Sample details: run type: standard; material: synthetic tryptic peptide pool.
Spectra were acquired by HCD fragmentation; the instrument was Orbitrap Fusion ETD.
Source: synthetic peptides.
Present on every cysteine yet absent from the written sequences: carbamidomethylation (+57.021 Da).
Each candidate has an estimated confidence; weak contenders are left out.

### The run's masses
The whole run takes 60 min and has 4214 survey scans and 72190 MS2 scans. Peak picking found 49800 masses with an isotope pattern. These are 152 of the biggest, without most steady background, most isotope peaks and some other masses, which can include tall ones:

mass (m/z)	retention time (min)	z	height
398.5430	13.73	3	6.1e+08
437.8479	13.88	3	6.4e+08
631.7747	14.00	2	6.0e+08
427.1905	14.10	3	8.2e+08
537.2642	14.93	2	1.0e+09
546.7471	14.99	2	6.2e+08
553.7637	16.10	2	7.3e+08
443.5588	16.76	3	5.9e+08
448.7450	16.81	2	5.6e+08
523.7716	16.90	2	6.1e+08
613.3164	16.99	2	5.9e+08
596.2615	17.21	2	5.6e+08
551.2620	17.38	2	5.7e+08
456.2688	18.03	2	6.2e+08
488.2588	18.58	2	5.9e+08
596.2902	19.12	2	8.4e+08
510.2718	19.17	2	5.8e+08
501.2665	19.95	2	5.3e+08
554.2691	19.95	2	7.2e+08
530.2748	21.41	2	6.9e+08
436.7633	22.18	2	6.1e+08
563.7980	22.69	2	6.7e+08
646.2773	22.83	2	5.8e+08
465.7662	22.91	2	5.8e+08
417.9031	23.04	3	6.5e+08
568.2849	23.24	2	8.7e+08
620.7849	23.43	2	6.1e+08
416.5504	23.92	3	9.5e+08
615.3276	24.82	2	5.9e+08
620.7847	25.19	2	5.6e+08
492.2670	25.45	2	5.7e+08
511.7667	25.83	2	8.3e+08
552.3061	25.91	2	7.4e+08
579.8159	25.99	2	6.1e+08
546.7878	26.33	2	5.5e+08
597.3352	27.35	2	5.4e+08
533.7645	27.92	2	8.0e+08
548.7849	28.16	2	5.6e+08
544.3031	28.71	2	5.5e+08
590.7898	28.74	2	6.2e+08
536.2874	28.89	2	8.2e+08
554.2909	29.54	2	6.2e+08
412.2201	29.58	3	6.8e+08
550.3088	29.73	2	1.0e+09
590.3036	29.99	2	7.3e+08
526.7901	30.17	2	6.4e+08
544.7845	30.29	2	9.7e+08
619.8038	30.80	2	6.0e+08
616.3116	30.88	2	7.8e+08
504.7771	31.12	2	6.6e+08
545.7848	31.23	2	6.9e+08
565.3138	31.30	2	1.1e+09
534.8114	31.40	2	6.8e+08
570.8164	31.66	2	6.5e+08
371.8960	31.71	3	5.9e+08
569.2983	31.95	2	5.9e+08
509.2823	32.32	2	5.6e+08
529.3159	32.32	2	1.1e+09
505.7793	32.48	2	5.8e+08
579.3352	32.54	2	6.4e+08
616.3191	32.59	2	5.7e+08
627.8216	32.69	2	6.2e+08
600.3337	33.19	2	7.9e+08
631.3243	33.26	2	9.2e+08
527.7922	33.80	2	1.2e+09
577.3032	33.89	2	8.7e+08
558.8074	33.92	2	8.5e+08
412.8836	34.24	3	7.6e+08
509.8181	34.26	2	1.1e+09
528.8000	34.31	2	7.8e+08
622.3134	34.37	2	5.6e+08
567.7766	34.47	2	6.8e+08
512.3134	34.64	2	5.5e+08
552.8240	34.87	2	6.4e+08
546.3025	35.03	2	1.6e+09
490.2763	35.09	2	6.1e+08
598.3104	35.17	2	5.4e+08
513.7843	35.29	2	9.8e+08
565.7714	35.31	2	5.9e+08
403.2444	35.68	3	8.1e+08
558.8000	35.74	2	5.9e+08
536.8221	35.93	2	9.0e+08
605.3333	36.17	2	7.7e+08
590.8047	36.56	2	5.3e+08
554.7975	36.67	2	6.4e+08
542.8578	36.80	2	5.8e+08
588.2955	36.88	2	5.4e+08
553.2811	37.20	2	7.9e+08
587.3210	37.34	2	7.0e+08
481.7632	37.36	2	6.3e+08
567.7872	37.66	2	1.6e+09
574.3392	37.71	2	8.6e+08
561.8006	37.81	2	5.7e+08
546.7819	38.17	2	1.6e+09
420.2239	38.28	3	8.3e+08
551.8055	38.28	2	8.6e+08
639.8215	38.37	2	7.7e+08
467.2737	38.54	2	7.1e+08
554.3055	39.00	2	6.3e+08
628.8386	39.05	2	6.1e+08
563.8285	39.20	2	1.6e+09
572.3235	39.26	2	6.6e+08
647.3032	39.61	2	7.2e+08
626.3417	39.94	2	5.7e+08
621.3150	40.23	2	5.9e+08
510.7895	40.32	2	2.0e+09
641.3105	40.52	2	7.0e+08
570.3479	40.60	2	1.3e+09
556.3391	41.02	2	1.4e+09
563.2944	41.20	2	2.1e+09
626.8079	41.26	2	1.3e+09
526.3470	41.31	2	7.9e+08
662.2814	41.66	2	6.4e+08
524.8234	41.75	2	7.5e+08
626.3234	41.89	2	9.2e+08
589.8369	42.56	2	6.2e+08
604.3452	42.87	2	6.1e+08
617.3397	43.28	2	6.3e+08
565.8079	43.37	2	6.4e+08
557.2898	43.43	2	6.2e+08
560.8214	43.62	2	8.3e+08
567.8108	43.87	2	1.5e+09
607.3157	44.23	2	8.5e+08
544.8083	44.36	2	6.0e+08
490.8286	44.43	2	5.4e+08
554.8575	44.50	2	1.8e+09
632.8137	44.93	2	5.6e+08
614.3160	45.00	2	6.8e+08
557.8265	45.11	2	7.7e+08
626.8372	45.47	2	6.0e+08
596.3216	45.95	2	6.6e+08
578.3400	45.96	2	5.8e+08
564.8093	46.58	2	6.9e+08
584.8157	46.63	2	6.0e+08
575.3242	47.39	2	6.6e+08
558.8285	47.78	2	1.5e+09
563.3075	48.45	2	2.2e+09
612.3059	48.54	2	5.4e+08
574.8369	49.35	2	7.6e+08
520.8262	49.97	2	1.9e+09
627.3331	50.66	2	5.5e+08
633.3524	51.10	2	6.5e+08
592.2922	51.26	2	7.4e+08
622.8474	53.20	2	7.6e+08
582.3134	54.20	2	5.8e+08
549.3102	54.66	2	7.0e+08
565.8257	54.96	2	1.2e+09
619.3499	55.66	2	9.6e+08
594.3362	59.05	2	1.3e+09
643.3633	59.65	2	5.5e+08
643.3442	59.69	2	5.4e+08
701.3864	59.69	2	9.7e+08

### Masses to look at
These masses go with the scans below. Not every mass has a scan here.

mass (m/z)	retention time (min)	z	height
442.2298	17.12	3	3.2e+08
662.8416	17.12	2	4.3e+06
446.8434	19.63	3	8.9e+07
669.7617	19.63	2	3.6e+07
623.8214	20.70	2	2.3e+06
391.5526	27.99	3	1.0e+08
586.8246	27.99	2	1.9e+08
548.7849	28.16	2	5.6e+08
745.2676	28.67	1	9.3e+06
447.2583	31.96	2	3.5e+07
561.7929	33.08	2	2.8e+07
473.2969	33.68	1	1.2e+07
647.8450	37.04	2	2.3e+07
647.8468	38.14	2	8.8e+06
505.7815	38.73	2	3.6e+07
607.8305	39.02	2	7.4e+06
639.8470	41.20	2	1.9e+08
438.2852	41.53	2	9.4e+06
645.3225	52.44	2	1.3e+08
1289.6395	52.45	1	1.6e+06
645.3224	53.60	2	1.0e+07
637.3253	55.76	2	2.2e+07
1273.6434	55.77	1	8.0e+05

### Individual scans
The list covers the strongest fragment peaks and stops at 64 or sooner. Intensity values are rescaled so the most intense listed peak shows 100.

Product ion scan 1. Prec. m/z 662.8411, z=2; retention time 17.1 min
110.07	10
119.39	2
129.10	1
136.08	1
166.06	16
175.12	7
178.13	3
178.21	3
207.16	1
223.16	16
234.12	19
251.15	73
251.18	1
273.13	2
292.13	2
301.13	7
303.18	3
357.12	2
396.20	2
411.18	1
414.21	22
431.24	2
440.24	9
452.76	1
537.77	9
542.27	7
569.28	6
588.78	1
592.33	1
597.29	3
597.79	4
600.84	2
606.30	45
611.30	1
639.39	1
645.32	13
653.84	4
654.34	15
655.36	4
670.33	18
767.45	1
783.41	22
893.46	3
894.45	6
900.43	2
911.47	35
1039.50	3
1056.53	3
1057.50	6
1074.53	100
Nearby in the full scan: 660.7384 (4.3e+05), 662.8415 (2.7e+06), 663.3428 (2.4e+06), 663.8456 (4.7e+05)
Interpretation: LHYQLTEHQR (0.99)
Ion assignments:
1074.53 → y8
251.15 → b2
606.30 → y9++
911.47 → y7
414.21 → b3
783.41 → y6
670.33 → y5
223.16 → a2
110.07 → imm(H)
440.24 → y3
537.77 → y8++
542.27 → b4
175.12 → y1
301.13 → internal-HY
1057.50 → y8-NH3
894.45 → y7-NH3
569.28 → y4
655.36 → b5
653.84 → prec-H2O++
597.79 → y9-NH3++
303.18 → y2
597.29 → y9-H2O++
893.46 → y7-H2O
1056.53 → y8-H2O
396.20 → b3-H2O
273.13 → internal-HY-CO
292.13 → internal-YQ
136.08 → imm(Y)

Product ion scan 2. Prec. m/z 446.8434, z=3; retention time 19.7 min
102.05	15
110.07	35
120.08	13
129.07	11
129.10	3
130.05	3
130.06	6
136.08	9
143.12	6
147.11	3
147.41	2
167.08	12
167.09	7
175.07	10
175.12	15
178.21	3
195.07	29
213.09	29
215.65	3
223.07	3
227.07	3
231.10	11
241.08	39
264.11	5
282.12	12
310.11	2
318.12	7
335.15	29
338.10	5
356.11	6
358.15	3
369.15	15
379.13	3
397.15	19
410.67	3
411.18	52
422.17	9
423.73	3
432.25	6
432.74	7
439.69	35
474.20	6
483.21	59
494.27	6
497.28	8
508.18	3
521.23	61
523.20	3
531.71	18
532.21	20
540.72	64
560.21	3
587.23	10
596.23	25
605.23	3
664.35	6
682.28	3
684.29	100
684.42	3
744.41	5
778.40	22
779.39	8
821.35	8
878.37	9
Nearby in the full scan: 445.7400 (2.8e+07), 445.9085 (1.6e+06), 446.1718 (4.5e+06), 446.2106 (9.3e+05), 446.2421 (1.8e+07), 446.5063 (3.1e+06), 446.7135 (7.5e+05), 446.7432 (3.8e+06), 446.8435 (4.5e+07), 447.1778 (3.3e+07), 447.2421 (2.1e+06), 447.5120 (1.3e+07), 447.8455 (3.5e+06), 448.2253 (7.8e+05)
Interpretation: EEDSGHYWCR (0.99)
Ion assignments:
684.29 → y4
540.72 → y8++
521.23 → y3
483.21 → y7++
411.18 → y5++
241.08 → b2-H2O
439.69 → y6++
110.07 → imm(H)
335.15 → y2
596.23 → y9-H2O++
532.21 → y8-H2O++ isotope
397.15 → internal-DSGH
531.71 → y8-H2O++
175.12 → y1
102.05 → a1
282.12 → internal-SGH
231.10 → a2
136.08 → imm(Y)
878.37 → y6
821.35 → y5
318.12 → y2-NH3
356.11 → b3-H2O
474.20 → y7-H2O++
264.11 → internal-SGH-H2O
358.15 → internal-GHY

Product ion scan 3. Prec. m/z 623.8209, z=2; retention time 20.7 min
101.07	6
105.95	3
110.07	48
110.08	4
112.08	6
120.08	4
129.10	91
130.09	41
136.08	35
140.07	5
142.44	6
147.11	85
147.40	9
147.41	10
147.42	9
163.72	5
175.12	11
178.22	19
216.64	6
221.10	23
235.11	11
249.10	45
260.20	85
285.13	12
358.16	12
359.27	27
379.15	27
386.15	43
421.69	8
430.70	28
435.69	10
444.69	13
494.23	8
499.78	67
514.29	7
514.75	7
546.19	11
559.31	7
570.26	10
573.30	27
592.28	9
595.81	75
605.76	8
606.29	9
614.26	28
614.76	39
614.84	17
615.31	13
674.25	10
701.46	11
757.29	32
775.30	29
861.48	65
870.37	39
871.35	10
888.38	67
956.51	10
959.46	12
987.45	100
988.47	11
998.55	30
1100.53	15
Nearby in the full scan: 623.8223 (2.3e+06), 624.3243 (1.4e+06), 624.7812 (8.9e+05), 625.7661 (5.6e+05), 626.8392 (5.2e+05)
Interpretation: unknown

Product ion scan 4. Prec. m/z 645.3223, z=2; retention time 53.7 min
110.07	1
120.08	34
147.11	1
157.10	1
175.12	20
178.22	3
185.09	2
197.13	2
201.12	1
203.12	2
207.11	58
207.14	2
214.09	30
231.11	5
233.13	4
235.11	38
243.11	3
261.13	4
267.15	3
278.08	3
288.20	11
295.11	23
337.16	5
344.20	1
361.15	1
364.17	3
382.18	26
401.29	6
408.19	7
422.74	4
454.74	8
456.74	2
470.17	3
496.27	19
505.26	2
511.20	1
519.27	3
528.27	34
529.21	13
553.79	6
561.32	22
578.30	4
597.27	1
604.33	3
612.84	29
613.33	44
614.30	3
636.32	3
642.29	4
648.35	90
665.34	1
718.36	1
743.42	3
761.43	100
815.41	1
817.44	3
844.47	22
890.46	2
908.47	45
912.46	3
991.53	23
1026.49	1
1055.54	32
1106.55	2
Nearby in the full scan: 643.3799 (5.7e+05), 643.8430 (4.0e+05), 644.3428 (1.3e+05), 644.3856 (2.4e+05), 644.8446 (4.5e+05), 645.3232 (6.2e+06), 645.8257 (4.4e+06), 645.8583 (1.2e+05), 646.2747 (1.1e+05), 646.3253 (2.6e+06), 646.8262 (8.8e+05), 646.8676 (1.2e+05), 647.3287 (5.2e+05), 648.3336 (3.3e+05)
Interpretation: SFFM[Oxidation]LSCLIR (0.99)
Ion assignments:
761.43 → y6
648.35 → y5
207.11 → a2
908.47 → y7
235.11 → b2
120.08 → imm(F)
528.27 → y8++
1055.54 → y8
382.18 → b3
991.53 → y8-CH4SO
295.11 → internal-FM[Oxidation]
561.32 → y4
844.47 → y7-CH4SO
175.12 → y1
496.27 → y8-CH4SO++
529.21 → b4
288.20 → y2
454.74 → y7++
408.19 → internal-FM[Oxidation]L
401.29 → y3
422.74 → y7-CH4SO++
233.13 → internal-M[Oxidation]L-CO
261.13 → internal-M[Oxidation]L
642.29 → b5
578.30 → b5-CH4SO
364.17 → b3-H2O
519.27 → y8-H2O++
636.32 → prec-H2O++
614.30 → a5
743.42 → y6-H2O
890.46 → y7-H2O
665.34 → b6-CH4SO
361.15 → internal-LSC
511.20 → b4-H2O
201.12 → internal-LS

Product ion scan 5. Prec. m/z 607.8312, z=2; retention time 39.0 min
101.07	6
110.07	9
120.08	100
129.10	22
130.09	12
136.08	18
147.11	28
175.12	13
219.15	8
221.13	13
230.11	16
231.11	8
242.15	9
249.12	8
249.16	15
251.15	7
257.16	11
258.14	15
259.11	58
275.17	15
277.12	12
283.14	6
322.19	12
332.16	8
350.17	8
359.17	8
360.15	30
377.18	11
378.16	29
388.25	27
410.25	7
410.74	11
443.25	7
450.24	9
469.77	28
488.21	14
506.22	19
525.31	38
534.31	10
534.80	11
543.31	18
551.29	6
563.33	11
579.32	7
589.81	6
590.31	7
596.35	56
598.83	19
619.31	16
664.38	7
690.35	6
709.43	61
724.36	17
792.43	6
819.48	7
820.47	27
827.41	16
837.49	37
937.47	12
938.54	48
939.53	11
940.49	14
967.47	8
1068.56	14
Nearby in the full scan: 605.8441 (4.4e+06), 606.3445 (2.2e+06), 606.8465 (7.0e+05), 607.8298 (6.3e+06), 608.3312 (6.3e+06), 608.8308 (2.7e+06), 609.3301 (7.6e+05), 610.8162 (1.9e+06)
Interpretation: [Acetyl]-SFTQLAHLQK (0.90)
Ion assignments:
120.08 → imm(F)
709.43 → y6
259.11 → b2-H2O
596.35 → y5
938.54 → y8
525.31 → y4
837.49 → y7
360.15 → b3-H2O
378.16 → b3
147.11 → y1
469.77 → y8++
388.25 → y3
820.47 → y7-NH3
129.10 → y1-H2O
598.83 → prec-H2O++
506.22 → b4
543.31 → y9++
230.11 → internal-TQ
827.41 → b7
619.31 → b5
275.17 → y2
258.14 → y2-NH3
940.49 → b8
488.21 → b4-H2O
322.19 → internal-LAH
277.12 → b2
130.09 → y1-NH3
257.16 → y2-H2O
410.74 → y7-NH3++
377.18 → internal-FTQ
939.53 → y8 isotope
534.31 → y9-H2O++
110.07 → imm(H)
450.24 → internal-QLAH
242.15 → internal-QL
350.17 → a3
359.17 → internal-FTQ-H2O
249.12 → a2
251.15 → internal-HL
579.32 → y5-NH3
101.07 → imm(Q)
690.35 → b6

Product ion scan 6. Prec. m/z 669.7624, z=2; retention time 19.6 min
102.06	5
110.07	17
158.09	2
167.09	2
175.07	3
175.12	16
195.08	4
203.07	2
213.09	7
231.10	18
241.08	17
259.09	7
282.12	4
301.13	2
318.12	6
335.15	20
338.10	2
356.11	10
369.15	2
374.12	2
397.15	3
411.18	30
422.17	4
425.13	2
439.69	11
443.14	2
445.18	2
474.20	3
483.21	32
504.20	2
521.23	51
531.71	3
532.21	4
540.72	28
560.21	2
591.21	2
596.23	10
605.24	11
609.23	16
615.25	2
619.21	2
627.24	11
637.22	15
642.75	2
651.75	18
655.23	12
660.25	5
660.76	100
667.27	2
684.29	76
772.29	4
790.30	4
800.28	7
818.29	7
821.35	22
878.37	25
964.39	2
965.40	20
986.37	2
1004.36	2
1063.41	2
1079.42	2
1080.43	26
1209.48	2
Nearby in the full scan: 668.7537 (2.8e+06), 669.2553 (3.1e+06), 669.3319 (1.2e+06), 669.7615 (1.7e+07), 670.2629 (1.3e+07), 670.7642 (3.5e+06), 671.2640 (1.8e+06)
The same neutral mass as scan 2, at another charge and at about the same time. Shared peaks include that scan's y3, y4, y5, y5++, y6, y6++, y7++ and y8++.
Interpretation: EEDSGHYWCR (0.99)
Ion assignments:
660.76 → prec-H2O++
684.29 → y4
521.23 → y3
483.21 → y7++
411.18 → y5++
540.72 → y8++
1080.43 → y8
878.37 → y6
821.35 → y5
335.15 → y2
965.40 → y7
231.10 → a2
241.08 → b2-H2O
110.07 → imm(H)
175.12 → y1
637.22 → b6-H2O
655.23 → b6
627.24 → a6
439.69 → y6++
605.24 → y9++
356.11 → b3-H2O
596.23 → y9-H2O++
800.28 → b7-H2O
259.09 → b2
818.29 → b7
318.12 → y2-NH3
102.06 → a1
790.30 → a7
282.12 → internal-SGH
532.21 → y8-NH3++
531.71 → y8-H2O++
397.15 → internal-DSGH
474.20 → y7-H2O++
175.07 → internal-DS-CO
504.20 → y3-NH3
445.18 → internal-SGHY
667.27 → y4-NH3
443.14 → b4-H2O
374.12 → b3
203.07 → internal-DS
301.13 → internal-HY
986.37 → b8-H2O
1063.41 → y8-NH3
158.09 → y1-NH3
1209.48 → y9

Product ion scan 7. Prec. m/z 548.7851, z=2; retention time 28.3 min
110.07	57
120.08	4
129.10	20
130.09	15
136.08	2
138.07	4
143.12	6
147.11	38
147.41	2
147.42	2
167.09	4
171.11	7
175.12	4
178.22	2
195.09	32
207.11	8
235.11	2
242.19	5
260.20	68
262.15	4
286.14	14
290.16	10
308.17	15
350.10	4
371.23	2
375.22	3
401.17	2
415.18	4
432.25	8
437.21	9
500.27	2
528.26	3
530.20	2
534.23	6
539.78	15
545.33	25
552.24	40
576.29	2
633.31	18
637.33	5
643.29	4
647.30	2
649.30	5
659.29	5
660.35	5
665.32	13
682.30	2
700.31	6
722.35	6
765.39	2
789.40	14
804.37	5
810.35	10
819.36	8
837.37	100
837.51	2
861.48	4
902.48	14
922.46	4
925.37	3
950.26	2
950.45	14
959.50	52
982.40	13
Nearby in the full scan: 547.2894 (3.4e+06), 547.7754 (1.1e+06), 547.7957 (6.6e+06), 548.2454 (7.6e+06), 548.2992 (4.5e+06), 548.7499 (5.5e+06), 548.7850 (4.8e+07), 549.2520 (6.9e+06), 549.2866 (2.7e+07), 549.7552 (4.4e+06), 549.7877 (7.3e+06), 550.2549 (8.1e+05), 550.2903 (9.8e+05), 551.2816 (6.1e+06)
Interpretation: HGIEDIGDIK (0.99)
Ion assignments:
837.37 → b8
260.20 → y2
110.07 → imm(H)
959.50 → y9
552.24 → b5
147.11 → y1
195.09 → b2
545.33 → y5
129.10 → y1-H2O
308.17 → b3
539.78 → prec-H2O++
130.09 → y1-NH3
286.14 → internal-DIG
902.48 → y8
950.45 → b9
789.40 → y7
665.32 → b6
290.16 → b3-H2O
437.21 → b4
819.36 → b8-H2O
432.25 → y4
171.11 → internal-GI
722.35 → b7
534.23 → b5-H2O
143.12 → internal-GI-CO
242.19 → y2-H2O
660.35 → y6
637.33 → a6
167.09 → a2
922.46 → a9
415.18 → internal-GIED
375.22 → y3
401.17 → internal-DIGD

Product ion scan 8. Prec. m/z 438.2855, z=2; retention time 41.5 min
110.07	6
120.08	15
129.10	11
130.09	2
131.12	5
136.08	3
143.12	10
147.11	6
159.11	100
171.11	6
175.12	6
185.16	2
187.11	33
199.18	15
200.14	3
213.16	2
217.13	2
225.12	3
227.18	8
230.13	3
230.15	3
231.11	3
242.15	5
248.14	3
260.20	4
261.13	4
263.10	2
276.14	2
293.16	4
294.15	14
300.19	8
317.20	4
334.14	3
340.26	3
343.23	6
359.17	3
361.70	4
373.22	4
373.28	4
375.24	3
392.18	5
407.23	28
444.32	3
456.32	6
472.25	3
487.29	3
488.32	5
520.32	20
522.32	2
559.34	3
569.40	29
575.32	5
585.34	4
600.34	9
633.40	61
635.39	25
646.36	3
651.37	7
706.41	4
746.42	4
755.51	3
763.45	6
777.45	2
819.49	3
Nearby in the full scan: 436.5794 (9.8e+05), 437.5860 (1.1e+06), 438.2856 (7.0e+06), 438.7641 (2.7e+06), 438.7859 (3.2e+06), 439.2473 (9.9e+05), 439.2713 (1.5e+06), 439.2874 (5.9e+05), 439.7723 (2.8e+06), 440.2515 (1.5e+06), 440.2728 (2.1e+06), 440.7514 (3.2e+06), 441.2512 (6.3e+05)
Interpretation: unknown

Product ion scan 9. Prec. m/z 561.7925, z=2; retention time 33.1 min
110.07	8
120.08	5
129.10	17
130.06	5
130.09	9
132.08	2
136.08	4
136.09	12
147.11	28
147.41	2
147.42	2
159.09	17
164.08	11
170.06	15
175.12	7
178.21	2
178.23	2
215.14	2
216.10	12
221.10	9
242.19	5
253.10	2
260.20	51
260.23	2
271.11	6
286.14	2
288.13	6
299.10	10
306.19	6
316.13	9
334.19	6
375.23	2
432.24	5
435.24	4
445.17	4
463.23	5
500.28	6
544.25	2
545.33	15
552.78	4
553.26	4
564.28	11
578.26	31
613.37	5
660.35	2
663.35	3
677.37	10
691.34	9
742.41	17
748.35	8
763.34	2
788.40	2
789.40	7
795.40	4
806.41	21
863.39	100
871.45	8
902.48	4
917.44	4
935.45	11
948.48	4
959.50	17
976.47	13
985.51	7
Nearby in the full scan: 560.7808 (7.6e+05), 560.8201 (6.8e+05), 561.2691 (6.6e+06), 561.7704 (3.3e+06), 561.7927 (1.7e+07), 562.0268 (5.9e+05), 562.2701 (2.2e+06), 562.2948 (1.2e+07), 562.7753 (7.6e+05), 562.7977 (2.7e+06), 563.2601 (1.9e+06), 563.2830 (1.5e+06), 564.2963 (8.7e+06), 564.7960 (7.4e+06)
Against scan 7, this peptide measures about 26.01 Da heavier. The peaks in common include scan 7's y2, y3, y4, y5, y6, y7, y8 and y9. Moved by the same mass: scan 7's b2 to 221.10, b3 to 334.19, b4 to 463.23, b5 to 578.26, b6 to 691.34.
Interpretation: [Delta:H(2)C(2)]-HGIEDIGDIK (0.85)
Ion assignments:
863.39 → b8
260.20 → y2
578.26 → b5
147.11 → y1
959.50 → y9
129.10 → y1-H2O
545.33 → y5
976.47 → b9
136.09 → a1
164.08 → b1
130.09 → y1-NH3
691.34 → b6
221.10 → b2
110.07 → imm(H)
789.40 → y7
334.19 → b3
306.19 → a3
463.23 → b4
432.24 → y4
242.19 → y2-H2O
948.48 → a9
435.24 → a4
902.48 → y8
663.35 → a6
660.35 → y6
375.23 → y3
286.14 → internal-DIG

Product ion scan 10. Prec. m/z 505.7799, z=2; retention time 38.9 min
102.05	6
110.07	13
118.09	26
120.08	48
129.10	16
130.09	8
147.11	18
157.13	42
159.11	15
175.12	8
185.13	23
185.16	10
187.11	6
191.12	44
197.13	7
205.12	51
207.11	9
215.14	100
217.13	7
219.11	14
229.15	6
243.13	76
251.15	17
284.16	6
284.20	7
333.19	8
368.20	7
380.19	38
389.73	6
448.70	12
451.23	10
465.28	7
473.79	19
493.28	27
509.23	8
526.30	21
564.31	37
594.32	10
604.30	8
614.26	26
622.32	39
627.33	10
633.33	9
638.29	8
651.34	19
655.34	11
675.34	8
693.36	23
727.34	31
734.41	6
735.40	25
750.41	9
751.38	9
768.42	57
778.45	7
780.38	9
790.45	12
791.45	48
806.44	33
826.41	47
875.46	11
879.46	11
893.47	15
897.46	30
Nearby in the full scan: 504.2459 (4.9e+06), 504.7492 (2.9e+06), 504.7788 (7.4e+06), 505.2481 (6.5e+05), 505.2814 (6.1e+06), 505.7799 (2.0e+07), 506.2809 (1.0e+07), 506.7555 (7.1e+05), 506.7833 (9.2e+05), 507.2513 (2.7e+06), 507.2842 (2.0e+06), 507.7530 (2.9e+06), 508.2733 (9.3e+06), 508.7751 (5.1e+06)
Interpretation: LELEHLASV (0.99)
Ion assignments:
215.14 → a2
243.13 → b2
768.42 → y7
205.12 → y2
157.13 → internal-LA-CO
622.32 → b5
380.19 → internal-LEH
806.44 → b7
897.46 → y8
493.28 → internal-LEHL
118.09 → y1
735.40 → b6
185.13 → internal-LA
526.30 → y5
251.15 → internal-HL
893.47 → b8
110.07 → imm(H)
875.46 → b8-H2O
655.34 → y6
879.46 → y8-H2O
594.32 → a5
451.23 → internal-EHLA
750.41 → y7-H2O
604.30 → b5-H2O
509.23 → internal-ELEH
778.45 → a7
368.20 → b6++
187.11 → y2-H2O
102.05 → imm(E)

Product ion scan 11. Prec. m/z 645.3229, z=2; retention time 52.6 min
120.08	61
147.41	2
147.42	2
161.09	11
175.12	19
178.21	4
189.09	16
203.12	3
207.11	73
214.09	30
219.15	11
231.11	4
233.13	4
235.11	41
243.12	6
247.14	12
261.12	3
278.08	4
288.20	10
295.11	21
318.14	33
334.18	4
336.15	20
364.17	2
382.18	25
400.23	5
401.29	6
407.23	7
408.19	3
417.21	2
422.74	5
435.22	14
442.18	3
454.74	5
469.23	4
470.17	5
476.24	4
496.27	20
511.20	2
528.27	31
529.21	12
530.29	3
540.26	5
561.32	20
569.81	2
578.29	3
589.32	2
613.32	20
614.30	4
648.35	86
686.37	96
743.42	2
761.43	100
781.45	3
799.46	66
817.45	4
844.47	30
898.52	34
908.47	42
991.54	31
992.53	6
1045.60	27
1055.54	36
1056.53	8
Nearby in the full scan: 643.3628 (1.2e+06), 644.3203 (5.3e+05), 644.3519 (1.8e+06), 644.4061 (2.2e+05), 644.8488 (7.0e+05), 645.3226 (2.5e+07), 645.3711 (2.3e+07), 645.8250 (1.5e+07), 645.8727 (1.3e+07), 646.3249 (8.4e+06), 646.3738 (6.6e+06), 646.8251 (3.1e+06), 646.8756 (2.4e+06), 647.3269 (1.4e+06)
Same precursor as scan 4. Recurring here: that scan's y3, y4, y5, y6, y7, y7++, y8 and y8++.
Interpretation: SFFM[Oxidation]LSCLIR (0.99)
Ion assignments:
761.43 → y6
648.35 → y5
207.11 → a2
120.08 → imm(F)
908.47 → y7
235.11 → b2
1055.54 → y8
991.54 → y8-CH4SO
528.27 → y8++
844.47 → y7-CH4SO
382.18 → b3
295.11 → internal-FM[Oxidation]
496.27 → y8-CH4SO++
561.32 → y4
613.32 → prec-CH4SO++
175.12 → y1
529.21 → b4
288.20 → y2
1056.53 → y8 isotope
401.29 → y3
992.53 → y8-CH4SO isotope
454.74 → y7++
422.74 → y7-CH4SO++
233.13 → internal-M[Oxidation]L-CO
261.12 → internal-M[Oxidation]L
442.18 → internal-FFM[Oxidation]
408.19 → internal-FM[Oxidation]L
578.29 → b5-CH4SO
743.42 → y6-H2O
364.17 → b3-H2O
511.20 → b4-H2O

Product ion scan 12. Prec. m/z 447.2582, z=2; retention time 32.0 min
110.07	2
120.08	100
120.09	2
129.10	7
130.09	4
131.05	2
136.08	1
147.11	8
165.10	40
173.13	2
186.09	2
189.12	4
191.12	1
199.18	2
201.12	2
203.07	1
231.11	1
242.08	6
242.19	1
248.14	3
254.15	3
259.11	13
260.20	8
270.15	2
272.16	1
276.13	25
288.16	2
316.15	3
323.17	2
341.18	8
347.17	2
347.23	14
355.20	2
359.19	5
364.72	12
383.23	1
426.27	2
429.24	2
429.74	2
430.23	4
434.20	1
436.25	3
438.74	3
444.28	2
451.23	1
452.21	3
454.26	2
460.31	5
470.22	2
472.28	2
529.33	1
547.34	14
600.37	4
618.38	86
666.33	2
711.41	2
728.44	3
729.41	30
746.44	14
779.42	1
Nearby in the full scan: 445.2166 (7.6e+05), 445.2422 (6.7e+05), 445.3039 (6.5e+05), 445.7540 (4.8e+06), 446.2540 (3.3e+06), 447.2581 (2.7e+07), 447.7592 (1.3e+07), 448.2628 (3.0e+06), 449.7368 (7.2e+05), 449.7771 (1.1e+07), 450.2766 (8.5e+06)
Interpretation: FQASLSLK (0.99)
Ion assignments:
120.08 → imm(F)
618.38 → y6
276.13 → b2
347.23 → y3
547.34 → y5
746.44 → y7
259.11 → b2-NH3
364.72 → y7-H2O++
147.11 → y1
260.20 → y2
129.10 → y1-H2O
460.31 → y4
359.19 → internal-ASLS
600.37 → y6-H2O
130.09 → y1-NH3
438.74 → prec-NH3++
254.15 → internal-ASL-H2O
248.14 → a2
347.17 → b3
201.12 → internal-SL
270.15 → internal-SLS-H2O
288.16 → internal-SLS
173.13 → internal-SL-CO
242.19 → y2-H2O
434.20 → b4
529.33 → y5-H2O
272.16 → internal-ASL

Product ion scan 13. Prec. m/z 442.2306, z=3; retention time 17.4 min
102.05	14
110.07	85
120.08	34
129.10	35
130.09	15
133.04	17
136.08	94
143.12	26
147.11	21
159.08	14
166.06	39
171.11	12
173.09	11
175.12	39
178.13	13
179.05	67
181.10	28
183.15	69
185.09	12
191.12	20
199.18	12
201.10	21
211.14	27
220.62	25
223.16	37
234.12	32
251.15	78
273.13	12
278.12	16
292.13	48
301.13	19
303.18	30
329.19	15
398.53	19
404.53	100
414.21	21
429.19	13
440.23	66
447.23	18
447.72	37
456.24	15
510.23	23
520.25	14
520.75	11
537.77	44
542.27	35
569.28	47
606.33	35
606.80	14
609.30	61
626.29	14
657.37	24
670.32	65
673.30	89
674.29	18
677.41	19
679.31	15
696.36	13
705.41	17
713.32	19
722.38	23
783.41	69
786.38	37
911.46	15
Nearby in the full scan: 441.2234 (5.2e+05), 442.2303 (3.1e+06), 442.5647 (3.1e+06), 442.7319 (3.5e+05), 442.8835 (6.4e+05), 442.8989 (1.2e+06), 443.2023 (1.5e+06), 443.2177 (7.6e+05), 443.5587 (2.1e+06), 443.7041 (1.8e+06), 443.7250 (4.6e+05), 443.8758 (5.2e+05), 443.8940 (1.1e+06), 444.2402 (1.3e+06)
Same neutral mass as scan 1, at another charge and at about the same time. Shared peaks include scan 1's y1, y2, y3, y4, y5, y6, y7 and y8++.
Interpretation: LHYQLTEHQR (0.99)
Ion assignments:
404.53 → y9+++
136.08 → imm(Y)
110.07 → imm(H)
251.15 → b2
783.41 → y6
440.23 → y3
670.32 → y5
292.13 → internal-YQ
569.28 → y4
537.77 → y8++
175.12 → y1
223.16 → a2
447.72 → y7-NH3++
542.27 → b4
303.18 → y2
220.62 → y3++
414.21 → b3
301.13 → internal-HY
447.23 → y7-H2O++
456.24 → y7++
911.46 → y7
102.05 → imm(E)
429.19 → internal-HYQ
273.13 → internal-HY-CO

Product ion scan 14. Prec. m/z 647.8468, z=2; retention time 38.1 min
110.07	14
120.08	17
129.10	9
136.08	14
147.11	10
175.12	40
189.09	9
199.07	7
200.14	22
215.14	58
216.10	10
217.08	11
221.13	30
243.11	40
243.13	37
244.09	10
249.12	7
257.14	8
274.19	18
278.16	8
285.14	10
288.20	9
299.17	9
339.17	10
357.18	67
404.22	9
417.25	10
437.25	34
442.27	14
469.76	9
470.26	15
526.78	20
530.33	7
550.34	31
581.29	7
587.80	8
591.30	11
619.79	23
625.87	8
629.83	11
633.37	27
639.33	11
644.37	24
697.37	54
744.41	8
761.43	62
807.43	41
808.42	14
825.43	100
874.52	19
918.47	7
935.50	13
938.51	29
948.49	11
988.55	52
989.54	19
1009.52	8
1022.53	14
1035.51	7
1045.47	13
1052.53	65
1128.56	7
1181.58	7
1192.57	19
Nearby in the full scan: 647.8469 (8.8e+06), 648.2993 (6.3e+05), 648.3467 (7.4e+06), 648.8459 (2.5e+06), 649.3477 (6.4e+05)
Interpretation: LENLQM[Oxidation]LYVR (0.99)
Ion assignments:
825.43 → y6
357.18 → b3
761.43 → y6-CH4SO
215.14 → a2
697.37 → y5
988.55 → y8-CH4SO
175.12 → y1
243.13 → b2
437.25 → y3
550.34 → y4
938.51 → y7
633.37 → y5-CH4SO
526.78 → y8++
989.54 → y8-CH4SO isotope
874.52 → y7-CH4SO
274.19 → y2
470.26 → b4
442.27 → a4
136.08 → imm(Y)
639.33 → prec-NH3++
591.30 → y9++
244.09 → internal-EN
339.17 → b3-H2O
216.10 → internal-EN-CO
469.76 → y7++
581.29 → b5-NH3

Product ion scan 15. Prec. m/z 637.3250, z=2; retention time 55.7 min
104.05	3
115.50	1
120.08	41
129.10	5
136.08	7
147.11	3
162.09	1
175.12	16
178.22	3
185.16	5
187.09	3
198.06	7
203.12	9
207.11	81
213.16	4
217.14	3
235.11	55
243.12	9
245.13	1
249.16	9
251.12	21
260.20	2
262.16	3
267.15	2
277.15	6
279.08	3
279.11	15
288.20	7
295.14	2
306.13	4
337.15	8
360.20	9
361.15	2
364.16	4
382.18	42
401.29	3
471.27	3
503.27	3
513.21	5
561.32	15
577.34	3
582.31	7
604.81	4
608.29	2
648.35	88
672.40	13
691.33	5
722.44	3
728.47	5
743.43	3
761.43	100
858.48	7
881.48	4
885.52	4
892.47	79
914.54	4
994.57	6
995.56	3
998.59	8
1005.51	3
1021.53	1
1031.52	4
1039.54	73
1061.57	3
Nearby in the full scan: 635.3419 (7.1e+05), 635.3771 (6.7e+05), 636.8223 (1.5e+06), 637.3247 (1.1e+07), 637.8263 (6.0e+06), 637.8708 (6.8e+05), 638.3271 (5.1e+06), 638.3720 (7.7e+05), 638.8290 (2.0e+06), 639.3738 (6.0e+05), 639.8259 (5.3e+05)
Compared with scan 4, the neutral mass is about 15.99 Da lighter. Recurring here: scan 4's b2, b3, y1, y2, y3, y4, y5 and y6. Moved by the same mass: that scan's b4 to 513.21, y7 to 892.47, y8 to 1039.54.
Interpretation: SFFMLSCLIR (0.99)
Ion assignments:
761.43 → y6
648.35 → y5
207.11 → a2
892.47 → y7
1039.54 → y8
235.11 → b2
382.18 → b3
120.08 → imm(F)
251.12 → internal-FM-CO
175.12 → y1
561.32 → y4
279.11 → internal-FM
288.20 → y2
513.21 → b4
364.16 → b3-H2O
104.05 → imm(M)
743.43 → y6-H2O
401.29 → y3
217.14 → internal-ML-CO
267.15 → internal-FF-CO
608.29 → b5-H2O
295.14 → internal-FF
361.15 → internal-LSC
245.13 → internal-ML
1021.53 → y8-H2O

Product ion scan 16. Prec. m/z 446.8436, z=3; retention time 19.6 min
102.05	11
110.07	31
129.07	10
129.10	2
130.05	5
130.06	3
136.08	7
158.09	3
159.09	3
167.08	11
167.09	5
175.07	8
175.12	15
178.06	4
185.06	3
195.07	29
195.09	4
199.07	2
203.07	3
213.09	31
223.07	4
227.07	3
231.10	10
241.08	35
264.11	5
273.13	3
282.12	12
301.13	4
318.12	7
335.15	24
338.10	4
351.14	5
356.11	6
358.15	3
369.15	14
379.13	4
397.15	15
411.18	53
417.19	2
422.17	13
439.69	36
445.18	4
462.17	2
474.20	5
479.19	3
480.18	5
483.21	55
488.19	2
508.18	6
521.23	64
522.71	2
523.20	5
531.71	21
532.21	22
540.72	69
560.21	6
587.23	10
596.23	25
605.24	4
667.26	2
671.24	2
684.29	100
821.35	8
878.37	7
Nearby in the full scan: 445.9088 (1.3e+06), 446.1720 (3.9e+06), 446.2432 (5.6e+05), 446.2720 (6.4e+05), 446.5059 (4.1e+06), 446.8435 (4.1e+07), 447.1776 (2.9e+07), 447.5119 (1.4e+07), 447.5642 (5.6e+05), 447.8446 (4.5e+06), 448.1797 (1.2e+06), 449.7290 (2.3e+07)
Same precursor as scan 2 and at about the same time. Shared peaks include scan 2's y3, y4, y5, y5++, y6, y6++, y7++ and y8++.
Interpretation: EEDSGHYWCR (0.99)
Ion assignments:
684.29 → y4
540.72 → y8++
521.23 → y3
483.21 → y7++
411.18 → y5++
439.69 → y6++
241.08 → b2-H2O
110.07 → imm(H)
596.23 → y9-H2O++
335.15 → y2
532.21 → y8-NH3++
531.71 → y8-H2O++
397.15 → internal-DSGH
175.12 → y1
282.12 → internal-SGH
102.05 → a1
231.10 → a2
821.35 → y5
175.07 → internal-DS-CO
136.08 → imm(Y)
318.12 → y2-NH3
878.37 → y6
356.11 → b3-H2O
474.20 → y7-H2O++
167.09 → internal-GH-CO
264.11 → internal-SGH-H2O
195.09 → internal-GH
605.24 → y9++
445.18 → internal-SGHY
301.13 → internal-HY
358.15 → internal-GHY
273.13 → internal-HY-CO
203.07 → internal-DS
158.09 → y1-NH3
185.06 → internal-DS-H2O
159.09 → imm(W)
667.26 → y4-NH3

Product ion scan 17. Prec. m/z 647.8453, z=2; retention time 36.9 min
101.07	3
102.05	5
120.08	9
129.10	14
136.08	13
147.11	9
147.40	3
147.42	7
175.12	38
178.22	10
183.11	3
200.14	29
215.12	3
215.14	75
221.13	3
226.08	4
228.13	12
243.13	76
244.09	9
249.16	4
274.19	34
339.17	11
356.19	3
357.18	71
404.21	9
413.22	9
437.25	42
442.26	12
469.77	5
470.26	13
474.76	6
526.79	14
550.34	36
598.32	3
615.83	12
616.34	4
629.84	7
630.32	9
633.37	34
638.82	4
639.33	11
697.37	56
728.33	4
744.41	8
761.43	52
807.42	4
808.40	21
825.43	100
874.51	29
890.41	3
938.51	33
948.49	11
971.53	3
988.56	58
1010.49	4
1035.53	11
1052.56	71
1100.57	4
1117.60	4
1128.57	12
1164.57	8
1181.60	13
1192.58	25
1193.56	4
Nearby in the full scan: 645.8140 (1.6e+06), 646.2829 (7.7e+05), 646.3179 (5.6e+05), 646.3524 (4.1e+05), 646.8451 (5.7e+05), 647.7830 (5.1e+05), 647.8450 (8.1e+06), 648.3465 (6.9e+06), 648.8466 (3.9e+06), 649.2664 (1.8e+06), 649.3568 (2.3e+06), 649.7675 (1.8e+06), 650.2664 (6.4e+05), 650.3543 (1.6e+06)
The same precursor as scan 14. Recurring here: scan 14's b4, y1, y2, y3, y4, y5, y6 and y7.
Interpretation: LENLQM[Oxidation]LYVR (0.99)
Ion assignments:
825.43 → y6
243.13 → b2
215.14 → a2
357.18 → b3
1052.56 → y8
988.56 → y8-CH4SO
697.37 → y5
761.43 → y6-CH4SO
437.25 → y3
175.12 → y1
550.34 → y4
274.19 → y2
633.37 → y5-CH4SO
938.51 → y7
874.51 → y7-CH4SO
200.14 → internal-NL-CO
808.40 → y6-NH3
470.26 → b4
136.08 → imm(Y)
1181.60 → y9
228.13 → internal-NL
442.26 → a4
339.17 → b3-H2O
639.33 → prec-NH3++
1035.53 → y8-NH3
244.09 → internal-EN
413.22 → y6++
1164.57 → y9-NH3
102.05 → imm(E)
226.08 → internal-EN-H2O
728.33 → b6-NH3
1117.60 → y9-CH4SO
598.32 → b5
356.19 → internal-NLQ
101.07 → imm(Q)

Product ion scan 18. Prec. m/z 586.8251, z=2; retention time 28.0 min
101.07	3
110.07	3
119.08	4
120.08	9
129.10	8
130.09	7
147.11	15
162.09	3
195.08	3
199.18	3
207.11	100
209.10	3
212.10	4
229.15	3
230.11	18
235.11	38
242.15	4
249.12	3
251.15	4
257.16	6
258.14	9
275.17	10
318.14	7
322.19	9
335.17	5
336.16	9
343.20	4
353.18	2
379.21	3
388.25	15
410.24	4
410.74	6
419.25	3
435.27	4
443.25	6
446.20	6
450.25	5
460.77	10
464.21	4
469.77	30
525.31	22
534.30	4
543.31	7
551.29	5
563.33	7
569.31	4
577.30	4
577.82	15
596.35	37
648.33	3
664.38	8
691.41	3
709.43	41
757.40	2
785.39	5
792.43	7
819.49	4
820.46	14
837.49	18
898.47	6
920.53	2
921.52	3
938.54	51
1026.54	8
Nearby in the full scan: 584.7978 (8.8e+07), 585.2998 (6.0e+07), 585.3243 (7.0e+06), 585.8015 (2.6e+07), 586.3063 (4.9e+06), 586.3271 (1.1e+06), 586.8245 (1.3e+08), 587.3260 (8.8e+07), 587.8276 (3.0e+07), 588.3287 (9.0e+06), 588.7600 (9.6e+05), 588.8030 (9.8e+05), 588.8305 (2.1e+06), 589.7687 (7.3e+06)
Against scan 5, this peptide measures about 42.01 Da lighter. Recurring here: that scan's y3, y4, y5, y6, y7, y8, y8++ and y9++. Moved by the same mass: scan 5's b2 to 235.11, b3 to 336.16, b4 to 464.21, b5 to 577.30, b6 to 648.33.
Interpretation: SFTQLAHLQK (0.99)
Ion assignments:
207.11 → a2
938.54 → y8
709.43 → y6
235.11 → b2
596.35 → y5
469.77 → y8++
525.31 → y4
837.49 → y7
230.11 → internal-TQ
147.11 → y1
388.25 → y3
577.82 → prec-H2O++
820.46 → y7-NH3
275.17 → y2
460.77 → y8-H2O++
322.19 → internal-LAH
336.16 → b3
258.14 → y2-NH3
120.08 → imm(F)
129.10 → y1-H2O
1026.54 → b9
543.31 → y9++
318.14 → b3-H2O
130.09 → y1-NH3
410.74 → y7-NH3++
446.20 → b4-H2O
898.47 → b8
257.16 → y2-H2O
785.39 → b7
450.25 → internal-QLAH
577.30 → b5
251.15 → internal-HL
212.10 → internal-TQ-H2O
534.30 → y9-H2O++
464.21 → b4
343.20 → internal-TQL
435.27 → internal-LAHL
242.15 → internal-QL
921.52 → y8-NH3
101.07 → imm(Q)
419.25 → y7++
379.21 → internal-HLQ
110.07 → imm(H)
249.12 → internal-FT
209.10 → internal-AH
648.33 → b6
757.40 → a7
920.53 → y8-H2O

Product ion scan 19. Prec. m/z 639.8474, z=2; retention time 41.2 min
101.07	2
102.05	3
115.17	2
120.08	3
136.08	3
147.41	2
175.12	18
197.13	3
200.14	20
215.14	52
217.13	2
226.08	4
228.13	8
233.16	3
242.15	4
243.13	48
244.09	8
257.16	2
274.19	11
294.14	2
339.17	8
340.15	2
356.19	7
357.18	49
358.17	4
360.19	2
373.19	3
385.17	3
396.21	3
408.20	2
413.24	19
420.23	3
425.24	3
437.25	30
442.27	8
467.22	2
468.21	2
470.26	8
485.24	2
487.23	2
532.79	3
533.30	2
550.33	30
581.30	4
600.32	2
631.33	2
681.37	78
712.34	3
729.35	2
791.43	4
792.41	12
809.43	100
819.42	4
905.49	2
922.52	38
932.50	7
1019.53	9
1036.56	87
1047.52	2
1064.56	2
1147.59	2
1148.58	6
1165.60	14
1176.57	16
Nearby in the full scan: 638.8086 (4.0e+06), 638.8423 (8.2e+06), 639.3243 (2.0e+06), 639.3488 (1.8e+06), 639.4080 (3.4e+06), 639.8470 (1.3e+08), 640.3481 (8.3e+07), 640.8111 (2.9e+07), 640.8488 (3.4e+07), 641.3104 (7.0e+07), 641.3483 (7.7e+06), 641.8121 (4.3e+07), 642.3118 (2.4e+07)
Compared with scan 17, the neutral mass is about 16.00 Da lighter. Shared peaks include that scan's b2, b3, b4, y1, y2, y3 and y4. Shifted by that mass: scan 17's y5 to 681.37, y6 to 809.43, y7 to 922.52, y8 to 1036.56, y9 to 1165.60.
Interpretation: LENLQMLYVR (0.99)
Ion assignments:
809.43 → y6
1036.56 → y8
681.37 → y5
215.14 → a2
357.18 → b3
243.13 → b2
922.52 → y7
550.33 → y4
437.25 → y3
200.14 → internal-NL-CO
175.12 → y1
1165.60 → y9
792.41 → y6-NH3
274.19 → y2
1019.53 → y8-NH3
339.17 → b3-H2O
470.26 → b4
228.13 → internal-NL
442.27 → a4
244.09 → internal-EN
356.19 → internal-NLQ
1148.58 → y9-NH3
581.30 → b5-NH3
242.15 → internal-LQ
226.08 → internal-EN-H2O
358.17 → b3 isotope
712.34 → b6-NH3
102.05 → imm(E)
373.19 → internal-LQM
420.23 → y3-NH3
136.08 → imm(Y)
101.07 → imm(Q)
729.35 → b6
533.30 → y4-NH3
1147.59 → y9-H2O
340.15 → b3-NH3
485.24 → internal-ENLQ
257.16 → y2-NH3
905.49 → y7-NH3
631.33 → prec-NH3++
408.20 → internal-MLY
487.23 → internal-NLQM

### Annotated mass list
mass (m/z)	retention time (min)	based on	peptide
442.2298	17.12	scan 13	LHYQLTEHQR
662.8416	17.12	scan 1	LHYQLTEHQR
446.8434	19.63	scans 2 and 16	EEDSGHYWCR
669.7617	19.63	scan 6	EEDSGHYWCR
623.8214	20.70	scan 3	unknown
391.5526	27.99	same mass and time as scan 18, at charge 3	SFTQLAHLQK
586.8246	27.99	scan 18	SFTQLAHLQK
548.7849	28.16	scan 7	HGIEDIGDIK
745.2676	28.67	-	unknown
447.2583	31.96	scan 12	FQASLSLK
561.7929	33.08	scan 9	[Delta:H(2)C(2)]-HGIEDIGDIK
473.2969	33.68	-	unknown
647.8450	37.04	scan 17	LENLQM[Oxidation]LYVR
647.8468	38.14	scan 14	LENLQM[Oxidation]LYVR
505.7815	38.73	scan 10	LELEHLASV
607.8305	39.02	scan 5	[Acetyl]-SFTQLAHLQK
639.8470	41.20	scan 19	LENLQMLYVR
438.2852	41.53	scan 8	unknown
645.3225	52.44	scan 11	SFFM[Oxidation]LSCLIR
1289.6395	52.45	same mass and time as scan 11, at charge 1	SFFM[Oxidation]LSCLIR
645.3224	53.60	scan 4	SFFM[Oxidation]LSCLIR
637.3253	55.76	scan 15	SFFMLSCLIR
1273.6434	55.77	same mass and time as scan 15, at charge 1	SFFMLSCLIR